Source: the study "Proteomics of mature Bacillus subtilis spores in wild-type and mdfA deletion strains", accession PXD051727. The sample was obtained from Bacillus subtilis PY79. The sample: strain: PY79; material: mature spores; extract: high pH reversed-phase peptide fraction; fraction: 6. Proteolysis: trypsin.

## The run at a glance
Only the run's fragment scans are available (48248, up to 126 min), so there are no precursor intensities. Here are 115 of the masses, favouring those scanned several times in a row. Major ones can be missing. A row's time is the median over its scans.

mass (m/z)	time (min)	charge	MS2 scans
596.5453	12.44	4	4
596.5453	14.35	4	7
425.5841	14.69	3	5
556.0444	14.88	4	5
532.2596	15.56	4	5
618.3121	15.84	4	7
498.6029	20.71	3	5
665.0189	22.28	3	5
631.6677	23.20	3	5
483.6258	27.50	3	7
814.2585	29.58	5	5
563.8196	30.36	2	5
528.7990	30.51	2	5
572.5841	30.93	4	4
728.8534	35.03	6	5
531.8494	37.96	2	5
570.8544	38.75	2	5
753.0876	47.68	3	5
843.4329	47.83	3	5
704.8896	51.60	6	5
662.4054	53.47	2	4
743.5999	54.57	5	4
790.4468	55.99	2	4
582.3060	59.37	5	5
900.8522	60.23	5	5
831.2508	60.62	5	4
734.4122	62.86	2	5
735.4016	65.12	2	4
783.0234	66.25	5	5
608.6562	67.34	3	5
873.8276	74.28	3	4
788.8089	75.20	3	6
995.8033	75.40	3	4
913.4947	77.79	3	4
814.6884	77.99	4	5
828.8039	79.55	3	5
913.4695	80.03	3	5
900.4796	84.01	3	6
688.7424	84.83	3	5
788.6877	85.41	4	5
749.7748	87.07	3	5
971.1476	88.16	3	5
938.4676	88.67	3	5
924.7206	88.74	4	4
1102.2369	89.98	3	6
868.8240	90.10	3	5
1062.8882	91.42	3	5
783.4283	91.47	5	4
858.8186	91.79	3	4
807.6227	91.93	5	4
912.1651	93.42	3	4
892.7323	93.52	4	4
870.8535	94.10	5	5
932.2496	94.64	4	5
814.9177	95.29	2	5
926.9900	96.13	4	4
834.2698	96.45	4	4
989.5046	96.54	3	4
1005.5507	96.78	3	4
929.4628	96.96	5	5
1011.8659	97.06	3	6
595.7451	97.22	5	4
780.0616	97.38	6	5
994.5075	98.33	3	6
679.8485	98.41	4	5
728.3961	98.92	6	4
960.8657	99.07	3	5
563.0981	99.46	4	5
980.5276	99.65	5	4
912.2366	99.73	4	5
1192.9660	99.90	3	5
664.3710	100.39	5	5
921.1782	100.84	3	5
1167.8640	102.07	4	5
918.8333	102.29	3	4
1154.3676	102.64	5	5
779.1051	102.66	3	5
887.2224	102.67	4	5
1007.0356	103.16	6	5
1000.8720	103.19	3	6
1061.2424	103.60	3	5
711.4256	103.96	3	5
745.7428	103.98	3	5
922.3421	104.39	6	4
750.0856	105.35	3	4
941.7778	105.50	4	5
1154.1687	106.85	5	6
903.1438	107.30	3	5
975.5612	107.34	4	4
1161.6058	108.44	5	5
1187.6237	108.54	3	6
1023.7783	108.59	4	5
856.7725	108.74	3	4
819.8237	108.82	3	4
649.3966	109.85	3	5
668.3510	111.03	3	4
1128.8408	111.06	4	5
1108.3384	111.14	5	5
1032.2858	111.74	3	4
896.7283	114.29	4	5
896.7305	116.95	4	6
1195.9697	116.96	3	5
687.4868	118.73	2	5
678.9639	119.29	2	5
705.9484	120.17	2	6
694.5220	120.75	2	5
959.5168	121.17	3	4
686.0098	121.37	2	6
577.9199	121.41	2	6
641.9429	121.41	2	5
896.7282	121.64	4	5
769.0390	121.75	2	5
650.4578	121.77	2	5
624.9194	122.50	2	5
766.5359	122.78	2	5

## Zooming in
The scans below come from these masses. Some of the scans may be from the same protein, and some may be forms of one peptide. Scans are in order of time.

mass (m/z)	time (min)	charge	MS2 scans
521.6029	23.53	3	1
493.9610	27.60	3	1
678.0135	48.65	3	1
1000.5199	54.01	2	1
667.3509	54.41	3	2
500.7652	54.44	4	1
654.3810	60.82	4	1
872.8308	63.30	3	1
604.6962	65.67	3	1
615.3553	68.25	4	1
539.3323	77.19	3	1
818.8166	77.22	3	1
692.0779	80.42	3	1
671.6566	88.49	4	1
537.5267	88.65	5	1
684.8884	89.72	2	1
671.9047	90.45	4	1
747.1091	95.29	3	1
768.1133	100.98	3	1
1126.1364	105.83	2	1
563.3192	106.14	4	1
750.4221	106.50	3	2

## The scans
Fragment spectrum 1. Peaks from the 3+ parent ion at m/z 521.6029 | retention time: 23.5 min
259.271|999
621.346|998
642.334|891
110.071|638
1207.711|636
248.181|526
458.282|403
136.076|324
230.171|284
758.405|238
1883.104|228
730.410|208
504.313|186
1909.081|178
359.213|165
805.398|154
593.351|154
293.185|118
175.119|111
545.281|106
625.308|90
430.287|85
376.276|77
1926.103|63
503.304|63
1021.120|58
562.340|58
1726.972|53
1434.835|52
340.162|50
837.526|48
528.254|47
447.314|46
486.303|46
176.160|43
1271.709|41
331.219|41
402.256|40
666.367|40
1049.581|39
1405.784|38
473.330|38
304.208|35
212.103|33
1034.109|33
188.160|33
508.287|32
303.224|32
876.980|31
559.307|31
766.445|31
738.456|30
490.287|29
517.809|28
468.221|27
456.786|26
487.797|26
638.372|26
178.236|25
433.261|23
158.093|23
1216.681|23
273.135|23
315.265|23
Annotated peaks: 175.119 = y1 +R | 545.281 = y4 +NQQ | 642.334 = y5 +P | 805.398 = y6 +Y | 359.213 = b1 +[+229.1629]-E | 458.282 = b2 +V | 621.346 = b3 +Y | 758.405 = b4 +H | 158.093 = y1-NH3 | 528.254 = y4-NH3 | 625.308 = y5-NH3 | 331.219 = a1 | 430.287 = a2 | 593.351 = a3 | 730.410 = a4 | 212.103 = int. PN | 340.162 = int. PNQ | 468.221 = int. PNQQ | 110.071 = H immonium | 136.076 = Y immonium | 230.171 = intact tag
Best candidate: [+229.1629]-EVYHYPNQQR
Assignment confidence: confident
Competing matches: none
Source protein: Laccase (cotA, P07788)

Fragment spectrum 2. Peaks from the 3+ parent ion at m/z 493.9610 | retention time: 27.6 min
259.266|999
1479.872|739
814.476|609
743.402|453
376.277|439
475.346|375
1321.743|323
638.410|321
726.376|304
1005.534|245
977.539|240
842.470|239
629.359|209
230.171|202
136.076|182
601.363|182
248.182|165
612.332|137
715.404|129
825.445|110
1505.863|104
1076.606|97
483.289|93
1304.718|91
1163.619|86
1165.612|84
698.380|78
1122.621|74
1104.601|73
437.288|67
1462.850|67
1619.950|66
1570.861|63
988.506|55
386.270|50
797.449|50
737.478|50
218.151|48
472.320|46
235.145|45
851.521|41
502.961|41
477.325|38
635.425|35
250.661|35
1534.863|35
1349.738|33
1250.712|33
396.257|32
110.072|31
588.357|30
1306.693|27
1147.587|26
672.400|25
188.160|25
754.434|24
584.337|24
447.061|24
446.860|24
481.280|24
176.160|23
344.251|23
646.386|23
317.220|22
Annotated peaks: 376.277 = y1 +K[+229.1629] | 475.346 = y2 +V | 638.410 = y3 +Y | 737.478 = y4 +V | 851.521 = y5 +N | 386.270 = b1 +[+229.1629]-R | 250.661 = b2(2+) +N | 629.359 = b3 +E | 743.402 = b4 +N | 842.470 = b5 +V | 1005.534 = b6 +Y | 1104.601 = b7 +V | 1076.606 = y7-H2O | 483.289 = b2-NH3 | 612.332 = b3-NH3 | 726.376 = b4-NH3 | 825.445 = b5-NH3 | 988.506 = b6-NH3 | 472.320 = a2 | 601.363 = a3 | 715.404 = a4 | 814.476 = a5 | 977.539 = a6 | 1479.872 = parent | 136.076 = Y immonium | 230.171 = intact tag
Best candidate: [+229.1629]-RNENVYVK[+229.1629]
Assignment confidence: confident
Competing matches: none
Source protein: Laccase (cotA, P07788)

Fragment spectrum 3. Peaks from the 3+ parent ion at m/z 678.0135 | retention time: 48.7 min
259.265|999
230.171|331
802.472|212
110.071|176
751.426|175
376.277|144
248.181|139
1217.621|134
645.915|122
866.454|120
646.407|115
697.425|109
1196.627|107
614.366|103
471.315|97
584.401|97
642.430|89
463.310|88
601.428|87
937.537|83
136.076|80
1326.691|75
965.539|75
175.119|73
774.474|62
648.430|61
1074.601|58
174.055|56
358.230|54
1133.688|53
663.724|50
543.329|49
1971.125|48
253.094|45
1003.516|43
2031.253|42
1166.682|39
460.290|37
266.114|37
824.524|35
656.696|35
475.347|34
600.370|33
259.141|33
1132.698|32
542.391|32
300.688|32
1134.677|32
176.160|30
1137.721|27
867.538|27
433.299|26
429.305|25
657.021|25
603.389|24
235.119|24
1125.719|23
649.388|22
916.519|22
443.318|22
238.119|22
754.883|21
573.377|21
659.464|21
Annotated peaks: 175.119 = y1 +R | 460.290 = y4 +ALT | 358.230 = b2 +[+229.1629]-GA | 471.315 = b3 +I | 584.401 = b4 +L | 802.472 = b5 +W[+31.9898] | 965.539 = b6 +Y | 1217.621 = b8 +HD | 259.141 = y2-NH3 | 543.329 = y5-CH4SO | 614.366 = y6-CH4SO | 751.426 = y7-CH4SO | 866.454 = y8-CH4SO | 1003.516 = y9-CH4SO | 443.318 = a3 | 774.474 = a5 | 937.537 = a6 | 110.071 = H immonium | 136.076 = Y immonium | 230.171 = intact tag
Best candidate: [+229.1629]-GAILW[+31.9898]YHDHAM[+15.9949]ALTR
Assignment confidence: probable
Competing matches: none
Source protein: Laccase (cotA, P07788)

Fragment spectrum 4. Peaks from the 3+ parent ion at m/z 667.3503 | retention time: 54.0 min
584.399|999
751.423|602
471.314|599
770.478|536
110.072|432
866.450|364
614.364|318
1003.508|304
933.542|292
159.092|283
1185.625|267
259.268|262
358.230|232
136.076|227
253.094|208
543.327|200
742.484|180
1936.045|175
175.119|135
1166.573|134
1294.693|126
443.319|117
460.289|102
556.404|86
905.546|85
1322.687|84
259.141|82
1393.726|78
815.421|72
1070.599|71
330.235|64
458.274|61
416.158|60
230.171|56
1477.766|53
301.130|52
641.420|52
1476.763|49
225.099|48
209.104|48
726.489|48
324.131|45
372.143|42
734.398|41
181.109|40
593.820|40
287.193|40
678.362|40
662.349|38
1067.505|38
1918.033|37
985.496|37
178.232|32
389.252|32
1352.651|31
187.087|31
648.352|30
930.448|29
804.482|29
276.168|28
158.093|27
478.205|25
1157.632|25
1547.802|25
Against scan 3, this peptide measures about 31.99 Da lighter. Shared peaks include scan 3's b2, b3, b4, y1 and y4. Moved by the same mass: that scan's b5 to 770.478, b6 to 933.542, b8 to 1185.625.
Annotated peaks: 175.119 = y1 +R | 276.168 = y2 +T | 389.252 = y3 +L | 460.289 = y4 +A | 678.362 = y6 +AM[+15.9949] | 815.421 = y7 +H | 930.448 = y8 +D | 1067.505 = y9 +H | 287.193 = b1 +[+229.1629]-G | 358.230 = b2 +A | 471.314 = b3 +I | 584.399 = b4 +L | 770.478 = b5 +W | 933.542 = b6 +Y | 1070.599 = b7 +H | 1185.625 = b8 +D | 1322.687 = b9 +H | 1393.726 = b10 +A | 158.093 = y1-NH3 | 259.141 = y2-NH3 | 543.327 = y5-CH4SO | 614.364 = y6-CH4SO | 751.423 = y7-CH4SO | 866.450 = y8-CH4SO | 1003.508 = y9-CH4SO | 1166.573 = y10-CH4SO | 1352.651 = y11-CH4SO | 1476.763 = b11-CH4SO | 1547.802 = b12-CH4SO | 330.235 = a2 | 443.319 = a3 | 556.404 = a4 | 742.484 = a5 | 905.546 = a6 | 1157.632 = a8 | 1294.693 = a9 | 181.109 = int. HA-CO | 209.104 = int. HA | 225.099 = int. HD-CO | 253.094 = int. HD | 301.130 = int. YH | 324.131 = int. DHA | 416.158 = int. YHD | 110.072 = H immonium | 136.076 = Y immonium | 159.092 = W immonium | 230.171 = intact tag | 1477.766 = b11-CH4SO 13C
Best candidate: [+229.1629]-GAILWYHDHAM[+15.9949]ALTR
Assignment confidence: confident
Competing matches: none
Source protein: Laccase (cotA, P07788)

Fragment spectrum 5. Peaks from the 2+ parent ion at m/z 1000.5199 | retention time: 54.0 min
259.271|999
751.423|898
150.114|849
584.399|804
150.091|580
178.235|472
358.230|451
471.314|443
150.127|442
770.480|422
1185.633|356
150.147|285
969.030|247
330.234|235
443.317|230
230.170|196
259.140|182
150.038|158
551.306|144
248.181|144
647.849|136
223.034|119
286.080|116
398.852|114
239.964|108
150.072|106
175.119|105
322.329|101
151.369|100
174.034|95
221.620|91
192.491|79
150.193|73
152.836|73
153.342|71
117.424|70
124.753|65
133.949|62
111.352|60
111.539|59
The same neutral mass as scan 4, at another charge and at about the same time. The peaks in common include that scan's b2, b3, b4, b5, b8 and y1.
Annotated peaks: 175.119 = y1 +R | 358.230 = b2 +[+229.1629]-GA | 471.314 = b3 +I | 584.399 = b4 +L | 770.480 = b5 +W | 1185.633 = b8 +YHD | 259.140 = y2-NH3 | 751.423 = y7-CH4SO | 330.234 = a2 | 443.317 = a3 | 230.170 = intact tag
Best candidate: [+229.1629]-GAILWYHDHAM[+15.9949]ALTR
Assignment confidence: probable
Competing matches: none
Source protein: Laccase (cotA, P07788)

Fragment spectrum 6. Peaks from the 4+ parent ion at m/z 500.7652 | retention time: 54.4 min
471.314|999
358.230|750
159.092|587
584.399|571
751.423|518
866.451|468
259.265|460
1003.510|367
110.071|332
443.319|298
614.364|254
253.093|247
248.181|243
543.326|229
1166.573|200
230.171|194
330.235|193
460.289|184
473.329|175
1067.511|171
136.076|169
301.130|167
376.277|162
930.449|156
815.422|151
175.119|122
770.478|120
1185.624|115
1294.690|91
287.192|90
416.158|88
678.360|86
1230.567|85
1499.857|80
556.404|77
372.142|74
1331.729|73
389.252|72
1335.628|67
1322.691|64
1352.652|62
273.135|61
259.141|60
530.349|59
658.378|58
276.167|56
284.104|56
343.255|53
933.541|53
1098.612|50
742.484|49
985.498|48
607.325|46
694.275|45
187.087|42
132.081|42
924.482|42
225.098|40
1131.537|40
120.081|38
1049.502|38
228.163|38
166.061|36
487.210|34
Same neutral mass as scan 4, at another charge and at about the same time. Recurring here: scan 4's y1, y2, y3, y4, y6, y7, y8 and y9.
Annotated peaks: 175.119 = y1 +R | 276.167 = y2 +T | 389.252 = y3 +L | 460.289 = y4 +A | 607.325 = y5 +M[+15.9949] | 678.360 = y6 +A | 815.422 = y7 +H | 930.449 = y8 +D | 1067.511 = y9 +H | 1230.567 = y10 +Y | 287.192 = b1 +[+229.1629]-G | 358.230 = b2 +A | 471.314 = b3 +I | 584.399 = b4 +L | 770.478 = b5 +W | 933.541 = b6 +Y | 1185.624 = b8 +HD | 1322.691 = b9 +H | 259.141 = y2-NH3 | 543.326 = y5-CH4SO | 614.364 = y6-CH4SO | 751.423 = y7-CH4SO | 866.451 = y8-CH4SO | 1003.510 = y9-CH4SO | 1049.502 = y9-H2O | 1166.573 = y10-CH4SO | 1352.652 = y11-CH4SO | 330.235 = a2 | 443.319 = a3 | 556.404 = a4 | 742.484 = a5 | 1294.690 = a9 | 225.098 = int. HD-CO | 253.093 = int. HD | 273.135 = int. YH-CO | 301.130 = int. YH | 416.158 = int. YHD | 487.210 = int. WYH | 110.071 = H immonium | 136.076 = Y immonium | 159.092 = W immonium | 230.171 = intact tag
Best candidate: [+229.1629]-GAILWYHDHAM[+15.9949]ALTR
Assignment confidence: confident
Competing matches: none
Source protein: Laccase (cotA, P07788)

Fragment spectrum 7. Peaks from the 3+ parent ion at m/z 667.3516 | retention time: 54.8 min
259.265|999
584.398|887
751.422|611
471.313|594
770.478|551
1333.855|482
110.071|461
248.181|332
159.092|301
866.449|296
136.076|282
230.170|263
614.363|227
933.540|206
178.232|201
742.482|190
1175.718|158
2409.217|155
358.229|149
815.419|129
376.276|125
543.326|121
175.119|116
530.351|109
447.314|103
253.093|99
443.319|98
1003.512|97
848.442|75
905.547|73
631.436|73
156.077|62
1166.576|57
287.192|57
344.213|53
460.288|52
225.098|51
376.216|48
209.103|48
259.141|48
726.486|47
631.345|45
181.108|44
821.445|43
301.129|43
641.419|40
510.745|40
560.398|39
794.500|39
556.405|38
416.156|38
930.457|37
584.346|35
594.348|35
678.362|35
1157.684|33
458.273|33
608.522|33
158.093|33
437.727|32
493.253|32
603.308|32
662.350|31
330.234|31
Same neutral mass as scan 6, in a different charge state and at about the same time. The peaks in common include scan 6's b3, b4, b5, b6, y1, y4, y6 and y7.
Annotated peaks: 175.119 = y1 +R | 460.288 = y4 +ALT | 678.362 = y6 +AM[+15.9949] | 815.419 = y7 +H | 287.192 = b1 +[+229.1629]-G | 358.229 = b2 +A | 471.313 = b3 +I | 584.398 = b4 +L | 770.478 = b5 +W | 933.540 = b6 +Y | 158.093 = y1-NH3 | 259.141 = y2-NH3 | 543.326 = y5-CH4SO | 614.363 = y6-CH4SO | 751.422 = y7-CH4SO | 866.449 = y8-CH4SO | 1003.512 = y9-CH4SO | 1166.576 = y10-CH4SO | 330.234 = a2 | 443.319 = a3 | 556.405 = a4 | 742.482 = a5 | 905.547 = a6 | 181.108 = int. HA-CO | 209.103 = int. HA | 225.098 = int. HD-CO | 253.093 = int. HD | 301.129 = int. YH | 416.156 = int. YHD | 110.071 = H immonium | 136.076 = Y immonium | 159.092 = W immonium | 230.170 = intact tag
Best candidate: [+229.1629]-GAILWYHDHAM[+15.9949]ALTR
Assignment confidence: confident
Competing matches: none
Source protein: Laccase (cotA, P07788)

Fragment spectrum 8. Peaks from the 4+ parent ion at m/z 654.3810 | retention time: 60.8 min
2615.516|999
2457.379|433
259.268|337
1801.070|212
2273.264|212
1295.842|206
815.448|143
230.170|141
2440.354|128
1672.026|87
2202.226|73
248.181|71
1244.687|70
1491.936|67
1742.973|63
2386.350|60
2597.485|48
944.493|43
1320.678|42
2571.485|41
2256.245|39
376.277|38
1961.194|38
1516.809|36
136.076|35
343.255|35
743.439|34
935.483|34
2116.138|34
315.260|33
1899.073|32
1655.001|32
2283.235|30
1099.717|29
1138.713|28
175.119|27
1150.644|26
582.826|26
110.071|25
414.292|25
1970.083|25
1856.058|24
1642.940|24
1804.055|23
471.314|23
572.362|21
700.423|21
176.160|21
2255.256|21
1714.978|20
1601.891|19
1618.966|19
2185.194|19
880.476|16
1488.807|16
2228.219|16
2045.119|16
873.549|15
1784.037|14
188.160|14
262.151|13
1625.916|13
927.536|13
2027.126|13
Annotated peaks: 175.119 = y1 +R | 873.549 = y5 | 1099.717 = y7 +LL | 1295.842 = y9 +PV | 1672.026 = y12 +YGR | 343.255 = b1 +[+229.1629]-L | 414.292 = b2 +A | 471.314 = b3 +G | 572.362 = b4 +T | 700.423 = b5 +Q | 815.448 = b6 +D | 743.439 = y4-NH3 | 1491.936 = y11-NH3 | 1655.001 = y12-NH3 | 2255.256 = y18-NH3 | 315.260 = a1 | 136.076 = Y immonium | 230.170 = intact tag | 2256.245 = y18-NH3 13C
Best candidate: [+229.1629]-LAGTQDQYGRPVLLLNNK[+229.1629]R
Assignment confidence: probable
Competing matches: none
Source protein: a variant or close relative of Laccase (cotA, P07788)

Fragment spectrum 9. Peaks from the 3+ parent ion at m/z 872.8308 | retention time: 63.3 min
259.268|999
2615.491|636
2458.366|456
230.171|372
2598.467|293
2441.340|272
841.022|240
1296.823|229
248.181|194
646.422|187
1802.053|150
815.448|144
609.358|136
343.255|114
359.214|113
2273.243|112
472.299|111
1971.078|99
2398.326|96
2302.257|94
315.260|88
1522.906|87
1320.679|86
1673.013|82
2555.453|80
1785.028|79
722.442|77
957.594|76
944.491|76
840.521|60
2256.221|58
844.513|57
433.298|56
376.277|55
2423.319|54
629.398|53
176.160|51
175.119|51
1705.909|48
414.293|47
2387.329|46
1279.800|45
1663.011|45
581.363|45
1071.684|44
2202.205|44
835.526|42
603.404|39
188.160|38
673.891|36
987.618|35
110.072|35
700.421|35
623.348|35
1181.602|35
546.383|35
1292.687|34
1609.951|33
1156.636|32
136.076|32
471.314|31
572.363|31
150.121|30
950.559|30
Against scan 8, this peptide measures about 1.98 Da heavier. Recurring here: scan 8's b1, b2, b3, b4, b5, b6 and y1.
Annotated peaks: 175.119 = y1 +R | 646.422 = y3 +NK[+229.1629] | 987.618 = y6 +LLN[+0.9840] | 1296.823 = y9 +PVL | 1673.013 = y12 +YGR | 1802.053 = y13 +Q[+0.9840] | 343.255 = b1 +[+229.1629]-L | 414.293 = b2 +A | 471.314 = b3 +G | 572.363 = b4 +T | 700.421 = b5 +Q | 815.448 = b6 +D | 944.491 = b7 +Q[+0.9840] | 1320.679 = b10 +YGR | 1971.078 = b16 | 629.398 = y3-NH3 | 1279.800 = y9-NH3 | 1785.028 = y13-NH3 | 2256.221 = y18-H2O | 315.260 = a1 | 1292.687 = a10 | 136.076 = Y immonium | 230.171 = intact tag
Best candidate: [+229.1629]-LAGTQDQ[+0.9840]YGRPVLLLN[+0.9840]NK[+229.1629]R
Assignment confidence: confident
Competing matches: none
Source protein: a variant or close relative of Laccase (cotA, P07788)

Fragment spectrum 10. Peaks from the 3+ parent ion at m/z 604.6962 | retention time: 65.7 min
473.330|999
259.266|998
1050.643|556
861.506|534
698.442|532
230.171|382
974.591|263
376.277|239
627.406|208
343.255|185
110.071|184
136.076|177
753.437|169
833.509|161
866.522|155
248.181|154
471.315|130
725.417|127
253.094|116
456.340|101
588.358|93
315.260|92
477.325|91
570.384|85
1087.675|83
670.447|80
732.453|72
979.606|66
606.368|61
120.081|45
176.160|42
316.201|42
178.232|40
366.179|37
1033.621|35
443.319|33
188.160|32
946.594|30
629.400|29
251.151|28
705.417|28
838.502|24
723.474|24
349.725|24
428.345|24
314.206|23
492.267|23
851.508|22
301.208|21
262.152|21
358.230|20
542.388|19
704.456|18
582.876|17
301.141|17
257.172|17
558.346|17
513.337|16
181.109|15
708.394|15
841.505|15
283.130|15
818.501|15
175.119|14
Annotated peaks: 376.277 = y1 +K[+229.1629] | 473.330 = y2 +P | 588.358 = y3 +D | 725.417 = y4 +H | 838.502 = y5 +I | 301.208 = b1 +[+229.1629]-A | 358.230 = b2 +G | 471.315 = b3 +L | 570.384 = b4 +V | 627.406 = b5 +G | 698.442 = b6 +A | 861.506 = b7 +Y | 974.591 = b8 +I | 1087.675 = b9 +I | 708.394 = y4-NH3 | 443.319 = a3 | 542.388 = a4 | 670.447 = a6 | 833.509 = a7 | 946.594 = a8 | 251.151 = int. IH | 253.094 = int. HD | 366.179 = int. IHD | 110.071 = H immonium | 136.076 = Y immonium | 230.171 = intact tag
Best candidate: [+229.1629]-AGLVGAYIIHDPK[+229.1629]
Assignment confidence: confident
Competing matches: none
Source protein: Laccase (cotA, P07788)

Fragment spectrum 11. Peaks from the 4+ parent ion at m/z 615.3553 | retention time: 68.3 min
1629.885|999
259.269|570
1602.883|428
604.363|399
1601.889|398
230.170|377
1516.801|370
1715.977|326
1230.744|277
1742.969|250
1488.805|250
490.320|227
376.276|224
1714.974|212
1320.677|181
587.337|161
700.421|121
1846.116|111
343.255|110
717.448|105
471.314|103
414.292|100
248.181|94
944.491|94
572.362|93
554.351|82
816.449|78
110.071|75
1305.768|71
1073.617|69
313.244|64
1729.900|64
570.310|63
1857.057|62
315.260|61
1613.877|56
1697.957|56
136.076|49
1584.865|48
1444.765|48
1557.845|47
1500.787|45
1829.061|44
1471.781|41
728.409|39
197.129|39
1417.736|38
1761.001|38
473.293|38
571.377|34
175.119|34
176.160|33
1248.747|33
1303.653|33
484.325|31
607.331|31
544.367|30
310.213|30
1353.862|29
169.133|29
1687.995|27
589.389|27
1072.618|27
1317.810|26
Compared with scan 8, this peptide measures about 156.10 Da lighter. The peaks in common include scan 8's b1, b2, b3, b4 and b5. Moved by the same mass: scan 8's y5 to 717.448 (y4 here).
Annotated peaks: 376.276 = y1 +K[+229.1629] | 490.320 = y2 +N | 604.363 = y3 +N | 717.448 = y4 +L | 343.255 = b1 +[+229.1629]-L | 414.292 = b2 +A | 471.314 = b3 +G | 572.362 = b4 +T | 700.421 = b5 +Q | 473.293 = y2-NH3 | 587.337 = y3-NH3 | 554.351 = b4-H2O | 315.260 = a1 | 544.367 = a4 | 310.213 = int. PVL | 136.076 = Y immonium | 230.170 = intact tag
Best candidate: [+229.1629]-LAGTQDQYGRPVLLLNNK[+229.1629]
Assignment confidence: probable
Competing matches: none
Source protein: a variant or close relative of Laccase (cotA, P07788)

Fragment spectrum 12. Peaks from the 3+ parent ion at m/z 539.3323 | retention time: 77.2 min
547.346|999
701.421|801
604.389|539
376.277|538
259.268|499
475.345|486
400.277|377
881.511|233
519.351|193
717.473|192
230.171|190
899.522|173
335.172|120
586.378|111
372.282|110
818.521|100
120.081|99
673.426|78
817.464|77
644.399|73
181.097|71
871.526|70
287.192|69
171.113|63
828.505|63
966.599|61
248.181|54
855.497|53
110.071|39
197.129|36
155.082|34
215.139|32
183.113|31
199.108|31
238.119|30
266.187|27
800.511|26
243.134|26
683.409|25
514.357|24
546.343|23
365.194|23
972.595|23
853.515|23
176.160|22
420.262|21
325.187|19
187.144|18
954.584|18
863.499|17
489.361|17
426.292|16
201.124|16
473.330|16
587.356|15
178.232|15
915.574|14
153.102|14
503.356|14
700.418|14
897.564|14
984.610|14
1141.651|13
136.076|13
Annotated peaks: 376.277 = y1 +K[+229.1629] | 475.345 = y2 +V | 604.389 = y3 +E | 717.473 = y4 +I | 818.521 = y5 +T | 915.574 = y6 +P | 972.595 = y7 +G | 287.192 = b1 +[+229.1629]-G | 400.277 = b2 +L | 547.346 = b3 +F | 644.399 = b4 +P | 701.421 = b5 +G | 899.522 = b7 +PT | 1141.651 = b9 +IE | 586.378 = y3-H2O | 800.511 = y5-H2O | 897.564 = y6-H2O | 954.584 = y7-H2O | 683.409 = b5-H2O | 881.511 = b7-H2O | 372.282 = a2 | 519.351 = a3 | 673.426 = a5 | 871.526 = a7 | 155.082 = int. PG | 171.113 = int. PT-CO | 181.097 = int. PT-H2O | 187.144 = int. TI-CO | 197.129 = int. TI-H2O | 199.108 = int. PT | 215.139 = int. TI | 243.134 = int. IE | 120.081 = F immonium | 230.171 = intact tag
Best candidate: [+229.1629]-GLFPGPTIEVK[+229.1629]
Assignment confidence: confident
Competing matches: none
Source protein: Laccase (cotA, P07788)

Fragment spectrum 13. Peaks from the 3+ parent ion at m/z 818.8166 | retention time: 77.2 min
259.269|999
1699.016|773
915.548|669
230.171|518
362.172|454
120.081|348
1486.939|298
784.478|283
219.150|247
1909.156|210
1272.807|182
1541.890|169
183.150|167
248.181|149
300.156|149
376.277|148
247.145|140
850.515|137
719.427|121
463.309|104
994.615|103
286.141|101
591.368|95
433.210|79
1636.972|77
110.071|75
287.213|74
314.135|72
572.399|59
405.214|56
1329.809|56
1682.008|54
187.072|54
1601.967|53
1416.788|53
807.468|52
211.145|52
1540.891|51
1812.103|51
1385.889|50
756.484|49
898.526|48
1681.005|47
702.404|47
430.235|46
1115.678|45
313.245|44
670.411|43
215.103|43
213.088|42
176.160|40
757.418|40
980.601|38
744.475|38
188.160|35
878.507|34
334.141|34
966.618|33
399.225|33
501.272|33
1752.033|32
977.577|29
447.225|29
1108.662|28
Annotated peaks: 376.277 = y1 +K[+229.1629] | 463.309 = y2 +S | 591.368 = y3 +Q | 719.427 = y4 +Q | 915.548 = y6 +PV | 1272.807 = y7 +K[+229.1629] | 1385.889 = y8 +L | 1486.939 = y9 +T | 1601.967 = y10 +D | 1699.016 = y11 +P | 1812.103 = y12 +I | 1909.156 = y13 +P | 247.145 = b2 +FV | 362.172 = b3 +D | 433.210 = b4 +A | 702.404 = y4-NH3 | 898.526 = y6-NH3 | 1681.005 = y11-H2O | 219.150 = a2 | 405.214 = a4 | 183.150 = int. LP-CO | 187.072 = int. DA | 211.145 = int. LP | 213.088 = int. PD | 215.103 = int. VD | 286.141 = int. VDA | 300.156 = int. DAL | 314.135 = int. PDT | 399.225 = int. VDAL | 572.399 = int. TLK[+229.1629] | 784.478 = int. PDTLK[+229.1629] | 120.081 = F immonium | 230.171 = intact tag | 1682.008 = y11-H2O 13C
Best candidate: FVDALPIPDTLK[+229.1629]PVQQSK[+229.1629]
Assignment confidence: confident
Competing matches: none
Source protein: Laccase (cotA, P07788)

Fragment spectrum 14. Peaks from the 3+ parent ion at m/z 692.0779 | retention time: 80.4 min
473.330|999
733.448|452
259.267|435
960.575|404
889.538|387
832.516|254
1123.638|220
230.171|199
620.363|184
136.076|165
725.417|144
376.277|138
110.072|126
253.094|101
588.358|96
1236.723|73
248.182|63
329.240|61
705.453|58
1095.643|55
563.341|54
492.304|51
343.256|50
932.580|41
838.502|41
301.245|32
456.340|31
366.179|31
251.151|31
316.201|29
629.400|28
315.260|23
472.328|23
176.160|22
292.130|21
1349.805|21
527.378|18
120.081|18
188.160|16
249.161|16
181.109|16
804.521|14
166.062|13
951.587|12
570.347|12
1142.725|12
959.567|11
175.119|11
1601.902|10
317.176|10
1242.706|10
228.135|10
Compared with scan 10, this peptide measures about 262.15 Da heavier. Recurring here: scan 10's y1, y2, y3, y4 and y5. Moved by the same mass: scan 10's b1 to 563.341 (b3 here), b2 to 620.363 (b4 here), b3 to 733.448 (b5 here), b4 to 832.516 (b6 here), b5 to 889.538 (b7 here).
Annotated peaks: 376.277 = y1 +K[+229.1629] | 473.330 = y2 +P | 588.358 = y3 +D | 725.417 = y4 +H | 838.502 = y5 +I | 951.587 = y6 +I | 1242.706 = y9 +GAY | 329.240 = b1 +[+229.1629]-V | 492.304 = b2 +Y | 563.341 = b3 +A | 620.363 = b4 +G | 733.448 = b5 +L | 832.516 = b6 +V | 889.538 = b7 +G | 960.575 = b8 +A | 1123.638 = b9 +Y | 1236.723 = b10 +I | 1349.805 = b11 +I | 1601.902 = b13 +HD | 570.347 = y3-H2O | 301.245 = a1 | 705.453 = a5 | 804.521 = a6 | 932.580 = a8 | 1095.643 = a9 | 228.135 = int. VGA | 251.151 = int. IH | 253.094 = int. HD | 292.130 = int. YAG | 366.179 = int. IHD | 110.072 = H immonium | 136.076 = Y immonium | 230.171 = intact tag
Best candidate: [+229.1629]-VYAGLVGAYIIHDPK[+229.1629]
Assignment confidence: confident
Competing matches: none
Source protein: Laccase (cotA, P07788)

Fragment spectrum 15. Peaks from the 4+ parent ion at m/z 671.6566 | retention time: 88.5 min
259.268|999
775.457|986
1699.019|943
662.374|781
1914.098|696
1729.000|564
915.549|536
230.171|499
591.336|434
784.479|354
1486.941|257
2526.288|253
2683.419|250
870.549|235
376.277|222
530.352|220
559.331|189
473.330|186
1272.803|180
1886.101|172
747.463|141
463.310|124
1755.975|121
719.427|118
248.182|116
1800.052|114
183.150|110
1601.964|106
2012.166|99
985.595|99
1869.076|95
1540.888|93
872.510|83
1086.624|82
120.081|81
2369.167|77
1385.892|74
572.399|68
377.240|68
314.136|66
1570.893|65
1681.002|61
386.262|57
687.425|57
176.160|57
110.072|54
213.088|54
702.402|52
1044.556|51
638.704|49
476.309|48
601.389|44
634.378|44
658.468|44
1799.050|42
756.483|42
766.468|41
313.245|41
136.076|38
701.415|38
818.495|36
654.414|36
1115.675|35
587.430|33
Compared with scan 13, the neutral mass is about 229.17 Da heavier. The peaks in common include scan 13's y2, y4, y6, y7, y8, y9, y10 and y11. Moved by the same mass: scan 13's b2 to 476.309, b3 to 591.336, b4 to 662.374.
Annotated peaks: 376.277 = y1 +K[+229.1629] | 463.310 = y2 +S | 719.427 = y4 +QQ | 818.495 = y5 +V | 915.549 = y6 +P | 1272.803 = y7 +K[+229.1629] | 1385.892 = y8 +L | 1486.941 = y9 +T | 1601.964 = y10 +D | 1699.019 = y11 +P | 377.240 = b1 +[+229.1629]-F | 476.309 = b2 +V | 591.336 = b3 +D | 662.374 = b4 +A | 775.457 = b5 +L | 872.510 = b6 +P | 985.595 = b7 +I | 701.415 = y4-H2O | 702.402 = y4-NH3 | 1681.002 = y11-H2O | 634.378 = a4 | 747.463 = a5 | 213.088 = int. PD | 314.136 = int. PDT | 572.399 = int. TLK[+229.1629] | 687.425 = int. DTLK[+229.1629] | 784.479 = int. PDTLK[+229.1629] | 120.081 = F immonium | 230.171 = intact tag
Best candidate: [+229.1629]-FVDALPIPDTLK[+229.1629]PVQQSK[+229.1629]
Assignment confidence: confident
Competing matches: none
Source protein: Laccase (cotA, P07788)

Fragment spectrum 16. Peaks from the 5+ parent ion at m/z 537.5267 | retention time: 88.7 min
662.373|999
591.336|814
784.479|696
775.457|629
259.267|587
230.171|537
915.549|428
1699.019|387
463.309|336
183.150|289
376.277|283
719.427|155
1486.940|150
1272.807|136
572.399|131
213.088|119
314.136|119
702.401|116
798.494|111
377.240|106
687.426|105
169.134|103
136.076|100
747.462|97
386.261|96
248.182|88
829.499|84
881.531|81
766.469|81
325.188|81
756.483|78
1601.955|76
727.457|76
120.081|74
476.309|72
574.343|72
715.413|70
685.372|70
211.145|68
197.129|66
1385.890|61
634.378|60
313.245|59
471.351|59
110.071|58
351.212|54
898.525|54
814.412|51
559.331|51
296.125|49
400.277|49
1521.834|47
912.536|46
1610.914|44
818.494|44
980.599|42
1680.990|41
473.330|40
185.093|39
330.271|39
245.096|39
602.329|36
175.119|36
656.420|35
The same neutral mass as scan 15, at another charge and at about the same time. The peaks in common include that scan's y4, y5, y6, y7, y8, y9, y10 and y11.
Annotated peaks: 376.277 = y1 +K[+229.1629] | 463.309 = y2 +S | 719.427 = y4 +QQ | 818.494 = y5 +V | 915.549 = y6 +P | 1272.807 = y7 +K[+229.1629] | 1385.890 = y8 +L | 1486.940 = y9 +T | 1601.955 = y10 +D | 1699.019 = y11 +P | 377.240 = b1 +[+229.1629]-F | 476.309 = b2 +V | 591.336 = b3 +D | 662.373 = b4 +A | 775.457 = b5 +L | 574.343 = y3-NH3 | 702.401 = y4-NH3 | 351.212 = y4-H2O(2+) | 898.525 = y6-NH3 | 634.378 = a4 | 747.462 = a5 | 169.134 = int. PV-CO | 183.150 = int. LP-CO | 185.093 = int. PD-CO | 197.129 = int. PV | 211.145 = int. LP | 213.088 = int. PD | 296.125 = int. PDT-H2O | 314.136 = int. PDT | 325.188 = int. PVQ | 471.351 = int. LK[+229.1629] | 572.399 = int. TLK[+229.1629] | 687.426 = int. DTLK[+229.1629] | 784.479 = int. PDTLK[+229.1629] | 881.531 = int. PDTLK[+229.1629]P | 120.081 = F immonium | 230.171 = intact tag
Best candidate: [+229.1629]-FVDALPIPDTLK[+229.1629]PVQQSK[+229.1629]
Assignment confidence: confident
Competing matches: none
Source protein: Laccase (cotA, P07788)

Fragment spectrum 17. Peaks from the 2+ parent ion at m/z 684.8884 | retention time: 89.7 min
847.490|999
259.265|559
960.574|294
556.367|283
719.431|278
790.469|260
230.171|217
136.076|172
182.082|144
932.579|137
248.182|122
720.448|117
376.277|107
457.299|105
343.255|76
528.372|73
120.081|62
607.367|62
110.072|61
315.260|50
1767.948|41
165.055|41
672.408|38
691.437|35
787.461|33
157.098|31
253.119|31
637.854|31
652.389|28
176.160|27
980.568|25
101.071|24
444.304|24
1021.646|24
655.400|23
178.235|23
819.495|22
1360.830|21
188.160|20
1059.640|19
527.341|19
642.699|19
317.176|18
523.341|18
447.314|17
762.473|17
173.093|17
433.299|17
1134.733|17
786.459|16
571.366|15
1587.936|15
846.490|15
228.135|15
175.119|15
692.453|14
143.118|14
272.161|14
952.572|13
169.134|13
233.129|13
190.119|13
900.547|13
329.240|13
Annotated peaks: 182.082 = y1 +Y | 253.119 = y2 +A | 343.255 = b1 +[+229.1629]-L | 457.299 = b2 +N | 556.367 = b3 +V | 719.431 = b4 +Y | 790.469 = b5 +A | 847.490 = b6 +G | 960.574 = b7 +L | 1059.640 = b8 +V | 315.260 = a1 | 528.372 = a3 | 691.437 = a4 | 762.473 = a5 | 819.495 = a6 | 932.579 = a7 | 157.098 = int. VG | 228.135 = int. VGA | 136.076 = Y immonium | 230.171 = intact tag
Best candidate: [+229.1629]-LNVYAGLVGAY
Assignment confidence: confident
Competing matches: none
Source protein: Laccase (cotA, P07788)

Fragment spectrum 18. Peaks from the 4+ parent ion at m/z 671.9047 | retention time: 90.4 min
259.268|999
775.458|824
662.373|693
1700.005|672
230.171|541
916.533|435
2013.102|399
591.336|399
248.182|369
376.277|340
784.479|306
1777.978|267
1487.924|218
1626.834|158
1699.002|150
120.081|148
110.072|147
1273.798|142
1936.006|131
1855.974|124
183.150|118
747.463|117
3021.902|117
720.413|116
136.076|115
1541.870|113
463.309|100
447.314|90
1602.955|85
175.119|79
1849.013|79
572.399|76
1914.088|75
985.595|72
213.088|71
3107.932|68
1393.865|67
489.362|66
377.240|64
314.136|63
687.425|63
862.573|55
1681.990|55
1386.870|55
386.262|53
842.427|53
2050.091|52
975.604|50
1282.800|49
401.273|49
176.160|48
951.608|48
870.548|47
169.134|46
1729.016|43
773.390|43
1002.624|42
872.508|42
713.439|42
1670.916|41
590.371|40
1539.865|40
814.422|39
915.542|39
Compared with scan 15, this peptide measures about 0.99 Da heavier. Shared peaks include that scan's b1, b3, b4, b5, b6, b7, y1 and y2. Moved by the same mass: scan 15's y4 to 720.413, y6 to 916.533, y7 to 1273.798, y8 to 1386.870, y9 to 1487.924.
Annotated peaks: 376.277 = y1 +K[+229.1629] | 463.309 = y2 +S | 720.413 = y4 +Q[+0.9840]Q | 916.533 = y6 +PV | 1273.798 = y7 +K[+229.1629] | 1386.870 = y8 +L | 1487.924 = y9 +T | 1602.955 = y10 +D | 1700.005 = y11 +P | 377.240 = b1 +[+229.1629]-F | 591.336 = b3 +VD | 662.373 = b4 +A | 775.458 = b5 +L | 872.508 = b6 +P | 985.595 = b7 +I | 1681.990 = y11-H2O | 747.463 = a5 | 213.088 = int. PD | 314.136 = int. PDT | 572.399 = int. TLK[+229.1629] | 687.425 = int. DTLK[+229.1629] | 784.479 = int. PDTLK[+229.1629] | 120.081 = F immonium | 230.171 = intact tag
Best candidate: [+229.1629]-FVDALPIPDTLK[+229.1629]PVQ[+0.9840]QSK[+229.1629]
Assignment confidence: possible
Competing matches: [+229.1629]-FVDALPIPDTLK[+229.1629]PVQQ[+0.9840]SK[+229.1629], possible
The doubt is over which residue is modified.
Source protein: Laccase (cotA, P07788)

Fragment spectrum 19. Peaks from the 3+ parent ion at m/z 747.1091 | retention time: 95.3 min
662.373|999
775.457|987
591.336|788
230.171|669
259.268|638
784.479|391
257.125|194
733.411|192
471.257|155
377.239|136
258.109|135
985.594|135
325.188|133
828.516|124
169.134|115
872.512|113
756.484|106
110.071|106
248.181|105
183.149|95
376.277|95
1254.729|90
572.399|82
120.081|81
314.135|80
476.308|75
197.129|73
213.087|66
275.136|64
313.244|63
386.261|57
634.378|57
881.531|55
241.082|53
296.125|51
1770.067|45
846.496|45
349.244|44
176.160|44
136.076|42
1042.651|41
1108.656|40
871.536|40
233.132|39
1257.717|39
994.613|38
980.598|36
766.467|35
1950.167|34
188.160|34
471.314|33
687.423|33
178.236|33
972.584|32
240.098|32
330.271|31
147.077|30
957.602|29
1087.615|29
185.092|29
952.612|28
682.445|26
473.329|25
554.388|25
Relative to scan 16, this peptide measures about 444.29 Da lighter. The peaks in common include scan 16's b1, b2, b3, b4 and b5. Moved by the same mass: scan 16's y4 to 275.136 (y2 here), y6 to 471.257 (y4 here), y7 to 828.516 (y5 here), y9 to 1042.651 (y7 here), y11 to 1254.729 (y9 here).
Annotated peaks: 147.077 = y1 +Q | 275.136 = y2 +Q | 471.257 = y4 +PV | 828.516 = y5 +K[+229.1629] | 1042.651 = y7 +TL | 1254.729 = y9 +PD | 377.239 = b1 +[+229.1629]-F | 476.308 = b2 +V | 591.336 = b3 +D | 662.373 = b4 +A | 775.457 = b5 +L | 872.512 = b6 +P | 985.594 = b7 +I | 257.125 = y2-H2O | 258.109 = y2-NH3 | 349.244 = a1 | 634.378 = a4 | 957.602 = a7 | 169.134 = int. PV-CO | 185.092 = int. PD-CO | 197.129 = int. PV | 213.087 = int. PD | 296.125 = int. PDT-H2O | 314.135 = int. PDT | 325.188 = int. PVQ | 554.388 = int. K[+229.1629]PV | 572.399 = int. TLK[+229.1629] | 682.445 = int. K[+229.1629]PVQ | 687.423 = int. DTLK[+229.1629] | 784.479 = int. PDTLK[+229.1629] | 881.531 = int. PDTLK[+229.1629]P | 120.081 = F immonium | 230.171 = intact tag
Best candidate: [+229.1629]-FVDALPIPDTLK[+229.1629]PVQQ
Assignment confidence: confident
Competing matches: none
Source protein: Laccase (cotA, P07788)

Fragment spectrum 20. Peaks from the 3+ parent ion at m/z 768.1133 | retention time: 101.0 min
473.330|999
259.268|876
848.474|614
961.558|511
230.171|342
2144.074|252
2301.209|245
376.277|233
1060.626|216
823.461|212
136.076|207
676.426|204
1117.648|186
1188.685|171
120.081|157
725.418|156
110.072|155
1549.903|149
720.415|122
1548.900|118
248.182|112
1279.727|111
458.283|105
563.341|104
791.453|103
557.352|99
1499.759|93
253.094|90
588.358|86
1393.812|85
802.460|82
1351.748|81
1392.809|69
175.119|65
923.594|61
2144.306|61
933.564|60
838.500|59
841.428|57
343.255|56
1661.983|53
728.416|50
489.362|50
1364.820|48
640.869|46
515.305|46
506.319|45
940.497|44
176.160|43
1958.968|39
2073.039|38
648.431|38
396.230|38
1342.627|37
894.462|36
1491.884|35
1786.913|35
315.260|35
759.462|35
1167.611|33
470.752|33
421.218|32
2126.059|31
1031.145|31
Compared with scan 14, the neutral mass is about 228.11 Da heavier. Recurring here: scan 14's y1, y2, y3, y4 and y5. Moved by the same mass: scan 14's b1 to 557.352 (b3 here), b2 to 720.415 (b4 here), b3 to 791.453 (b5 here), b4 to 848.474 (b6 here), b5 to 961.558 (b7 here).
Annotated peaks: 376.277 = y1 +K[+229.1629] | 473.330 = y2 +P | 588.358 = y3 +D | 725.418 = y4 +H | 838.500 = y5 +I | 343.255 = b1 +[+229.1629]-L | 458.283 = b2 +N[+0.9840] | 557.352 = b3 +V | 720.415 = b4 +Y | 791.453 = b5 +A | 848.474 = b6 +G | 961.558 = b7 +L | 1060.626 = b8 +V | 1117.648 = b9 +G | 1188.685 = b10 +A | 1351.748 = b11 +Y | 315.260 = a1 | 933.564 = a7 | 253.094 = int. HD | 110.072 = H immonium | 136.076 = Y immonium | 230.171 = intact tag
Best candidate: [+229.1629]-LN[+0.9840]VYAGLVGAYIIHDPK[+229.1629]
Assignment confidence: confident
Competing matches: none
Source protein: Laccase (cotA, P07788)

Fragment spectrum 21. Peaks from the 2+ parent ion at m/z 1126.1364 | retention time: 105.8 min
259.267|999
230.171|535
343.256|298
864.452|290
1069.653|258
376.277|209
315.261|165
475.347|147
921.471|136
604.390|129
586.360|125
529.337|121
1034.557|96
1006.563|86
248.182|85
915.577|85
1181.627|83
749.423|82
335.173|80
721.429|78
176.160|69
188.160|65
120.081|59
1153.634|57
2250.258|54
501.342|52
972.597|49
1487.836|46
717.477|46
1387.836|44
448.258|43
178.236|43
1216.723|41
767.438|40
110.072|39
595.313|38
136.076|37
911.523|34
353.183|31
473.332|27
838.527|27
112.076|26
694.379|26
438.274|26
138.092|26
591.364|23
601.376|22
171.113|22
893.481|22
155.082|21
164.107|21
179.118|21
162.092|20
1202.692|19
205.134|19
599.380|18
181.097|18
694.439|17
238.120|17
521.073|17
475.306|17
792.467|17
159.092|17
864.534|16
Annotated peaks: 376.277 = y1 +K[+229.1629] | 475.347 = y2 +V | 604.390 = y3 +E | 717.477 = y4 +I | 915.577 = y6 +PT | 972.597 = y7 +G | 1069.653 = y8 +P | 1216.723 = y9 +F | 343.256 = b1 +[+229.1629]-L | 529.337 = b2 +W | 586.360 = b3 +G | 749.423 = b4 +Y | 864.452 = b5 +N[+0.9840] | 921.471 = b6 +G | 1034.557 = b7 +L | 1181.627 = b8 +F | 315.261 = a1 | 501.342 = a2 | 721.429 = a4 | 893.481 = a6 | 1006.563 = a7 | 1153.634 = a8 | 2250.258 = parent | 155.082 = int. PG | 171.113 = int. GL | 353.183 = int. PGPT | 595.313 = int. PGPTIE | 120.081 = F immonium | 136.076 = Y immonium | 159.092 = W immonium | 230.171 = intact tag
Best candidate: [+229.1629]-LWGYN[+0.9840]GLFPGPTIEVK[+229.1629] picked at isotope +1
Assignment confidence: probable
Competing matches: none
Source protein: Laccase (cotA, P07788)

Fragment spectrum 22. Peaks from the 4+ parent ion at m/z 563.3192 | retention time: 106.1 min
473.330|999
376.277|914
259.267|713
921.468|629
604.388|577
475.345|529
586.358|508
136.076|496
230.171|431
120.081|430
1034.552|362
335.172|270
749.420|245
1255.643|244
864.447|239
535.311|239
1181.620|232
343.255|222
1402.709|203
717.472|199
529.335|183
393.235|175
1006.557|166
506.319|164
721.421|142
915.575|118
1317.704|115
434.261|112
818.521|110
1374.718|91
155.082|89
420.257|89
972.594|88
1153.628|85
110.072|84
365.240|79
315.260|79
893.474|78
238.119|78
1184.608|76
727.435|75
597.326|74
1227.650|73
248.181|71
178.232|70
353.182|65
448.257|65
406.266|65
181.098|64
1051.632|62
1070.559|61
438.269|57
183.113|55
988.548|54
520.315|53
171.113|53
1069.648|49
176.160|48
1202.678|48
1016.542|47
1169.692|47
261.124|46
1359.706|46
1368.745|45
Compared with scan 12, the neutral mass is about 634.27 Da heavier. The peaks in common include scan 12's y1, y2, y3, y4, y5, y6 and y7. Shifted by that mass: scan 12's b1 to 921.468 (b6 here), b2 to 1034.552 (b7 here), b3 to 1181.620 (b8 here).
Annotated peaks: 376.277 = y1 +K[+229.1629] | 475.345 = y2 +V | 604.388 = y3 +E | 717.472 = y4 +I | 818.521 = y5 +T | 915.575 = y6 +P | 972.594 = y7 +G | 1069.648 = y8 +P | 343.255 = b1 +[+229.1629]-L | 529.335 = b2 +W | 586.358 = b3 +G | 749.420 = b4 +Y | 864.447 = b5 +N[+0.9840] | 921.468 = b6 +G | 1034.552 = b7 +L | 1181.620 = b8 +F | 1051.632 = y8-H2O | 1016.542 = b7-H2O | 315.260 = a1 | 721.421 = a4 | 893.474 = a6 | 1006.557 = a7 | 1153.628 = a8 | 155.082 = int. PG | 171.113 = int. GL | 353.182 = int. PGPT | 120.081 = F immonium | 136.076 = Y immonium | 230.171 = intact tag
Best candidate: [+229.1629]-LWGYN[+0.9840]GLFPGPTIEVK[+229.1629]
Assignment confidence: confident
Competing matches: none
Source protein: Laccase (cotA, P07788)

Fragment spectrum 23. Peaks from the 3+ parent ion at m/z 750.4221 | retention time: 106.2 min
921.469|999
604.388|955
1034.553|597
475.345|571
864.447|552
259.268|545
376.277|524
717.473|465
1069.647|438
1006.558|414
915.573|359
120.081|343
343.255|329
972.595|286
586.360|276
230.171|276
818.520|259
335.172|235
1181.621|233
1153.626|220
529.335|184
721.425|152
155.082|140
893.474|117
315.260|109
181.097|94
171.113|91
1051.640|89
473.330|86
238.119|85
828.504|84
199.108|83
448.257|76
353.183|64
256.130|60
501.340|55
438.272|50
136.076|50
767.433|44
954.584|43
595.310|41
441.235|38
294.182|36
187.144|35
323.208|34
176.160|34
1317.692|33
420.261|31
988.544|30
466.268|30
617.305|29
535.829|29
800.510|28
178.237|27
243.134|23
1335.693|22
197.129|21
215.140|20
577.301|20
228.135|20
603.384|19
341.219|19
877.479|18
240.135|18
Against scan 22, this peptide measures about 1.00 Da lighter. The peaks in common include that scan's y1, y2, y3, y4, y5, y6, y7 and y8.
Annotated peaks: 376.277 = y1 +K[+229.1629] | 475.345 = y2 +V | 604.388 = y3 +E | 717.473 = y4 +I | 818.520 = y5 +T | 915.573 = y6 +P | 972.595 = y7 +G | 1069.647 = y8 +P | 343.255 = b1 +[+229.1629]-L | 529.335 = b2 +W | 586.360 = b3 +G | 294.182 = y3-NH3(2+) | 800.510 = y5-H2O | 954.584 = y7-H2O | 1051.640 = y8-H2O | 1317.692 = b10-NH3 | 315.260 = a1 | 501.340 = a2 | 155.082 = int. PG | 171.113 = int. GL | 181.097 = int. PT-H2O | 187.144 = int. TI-CO | 197.129 = int. TI-H2O | 199.108 = int. PT | 215.140 = int. TI | 238.119 = int. GPT-H2O | 243.134 = int. IE | 256.130 = int. GPT | 353.183 = int. PGPT | 441.235 = int. PTIE | 466.268 = int. PGPTI | 595.310 = int. PGPTIE | 120.081 = F immonium | 136.076 = Y immonium | 230.171 = intact tag
Best candidate: [+229.1629]-LWGYNGLFPGPTIEVK[+229.1629]
Assignment confidence: probable
Competing matches: none
Source protein: Laccase (cotA, P07788)

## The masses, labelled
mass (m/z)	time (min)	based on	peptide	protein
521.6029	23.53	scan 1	[+229.1629]-EVYHYPNQQR	cotA
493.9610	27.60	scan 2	[+229.1629]-RNENVYVK[+229.1629]	cotA
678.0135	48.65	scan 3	[+229.1629]-GAILW[+31.9898]YHDHAM[+15.9949]ALTR	cotA
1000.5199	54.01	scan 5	[+229.1629]-GAILWYHDHAM[+15.9949]ALTR	cotA
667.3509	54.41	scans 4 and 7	[+229.1629]-GAILWYHDHAM[+15.9949]ALTR	cotA
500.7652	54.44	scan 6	[+229.1629]-GAILWYHDHAM[+15.9949]ALTR	cotA
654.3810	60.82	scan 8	[+229.1629]-LAGTQDQYGRPVLLLNNK[+229.1629]R	a variant or close relative of cotA
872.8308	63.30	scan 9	[+229.1629]-LAGTQDQ[+0.9840]YGRPVLLLN[+0.9840]NK[+229.1629]R	a variant or close relative of cotA
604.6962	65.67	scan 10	[+229.1629]-AGLVGAYIIHDPK[+229.1629]	cotA
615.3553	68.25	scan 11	[+229.1629]-LAGTQDQYGRPVLLLNNK[+229.1629]	a variant or close relative of cotA
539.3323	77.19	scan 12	[+229.1629]-GLFPGPTIEVK[+229.1629]	cotA
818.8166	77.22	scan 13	FVDALPIPDTLK[+229.1629]PVQQSK[+229.1629]	cotA
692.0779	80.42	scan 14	[+229.1629]-VYAGLVGAYIIHDPK[+229.1629]	cotA
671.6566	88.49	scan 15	[+229.1629]-FVDALPIPDTLK[+229.1629]PVQQSK[+229.1629]	cotA
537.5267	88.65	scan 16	[+229.1629]-FVDALPIPDTLK[+229.1629]PVQQSK[+229.1629]	cotA
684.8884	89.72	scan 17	[+229.1629]-LNVYAGLVGAY	cotA
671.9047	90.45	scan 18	[+229.1629]-FVDALPIPDTLK[+229.1629]PVQ[+0.9840]QSK[+229.1629] (site uncertain)	cotA
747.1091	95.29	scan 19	[+229.1629]-FVDALPIPDTLK[+229.1629]PVQQ	cotA
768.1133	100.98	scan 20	[+229.1629]-LN[+0.9840]VYAGLVGAYIIHDPK[+229.1629]	cotA
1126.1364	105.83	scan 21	[+229.1629]-LWGYN[+0.9840]GLFPGPTIEVK[+229.1629] picked at isotope +1	cotA
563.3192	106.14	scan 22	[+229.1629]-LWGYN[+0.9840]GLFPGPTIEVK[+229.1629]	cotA
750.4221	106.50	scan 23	[+229.1629]-LWGYNGLFPGPTIEVK[+229.1629]	cotA

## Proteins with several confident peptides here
- Scans 1, 2, 3, 4, 5, 6, 7, 8, 9, 10, 11, 12, 13, 14, 15, 16, 17, 18, 19, 20, 21, 22 and 23: 13 peptides of Laccase (cotA, P07788) or of its close relatives.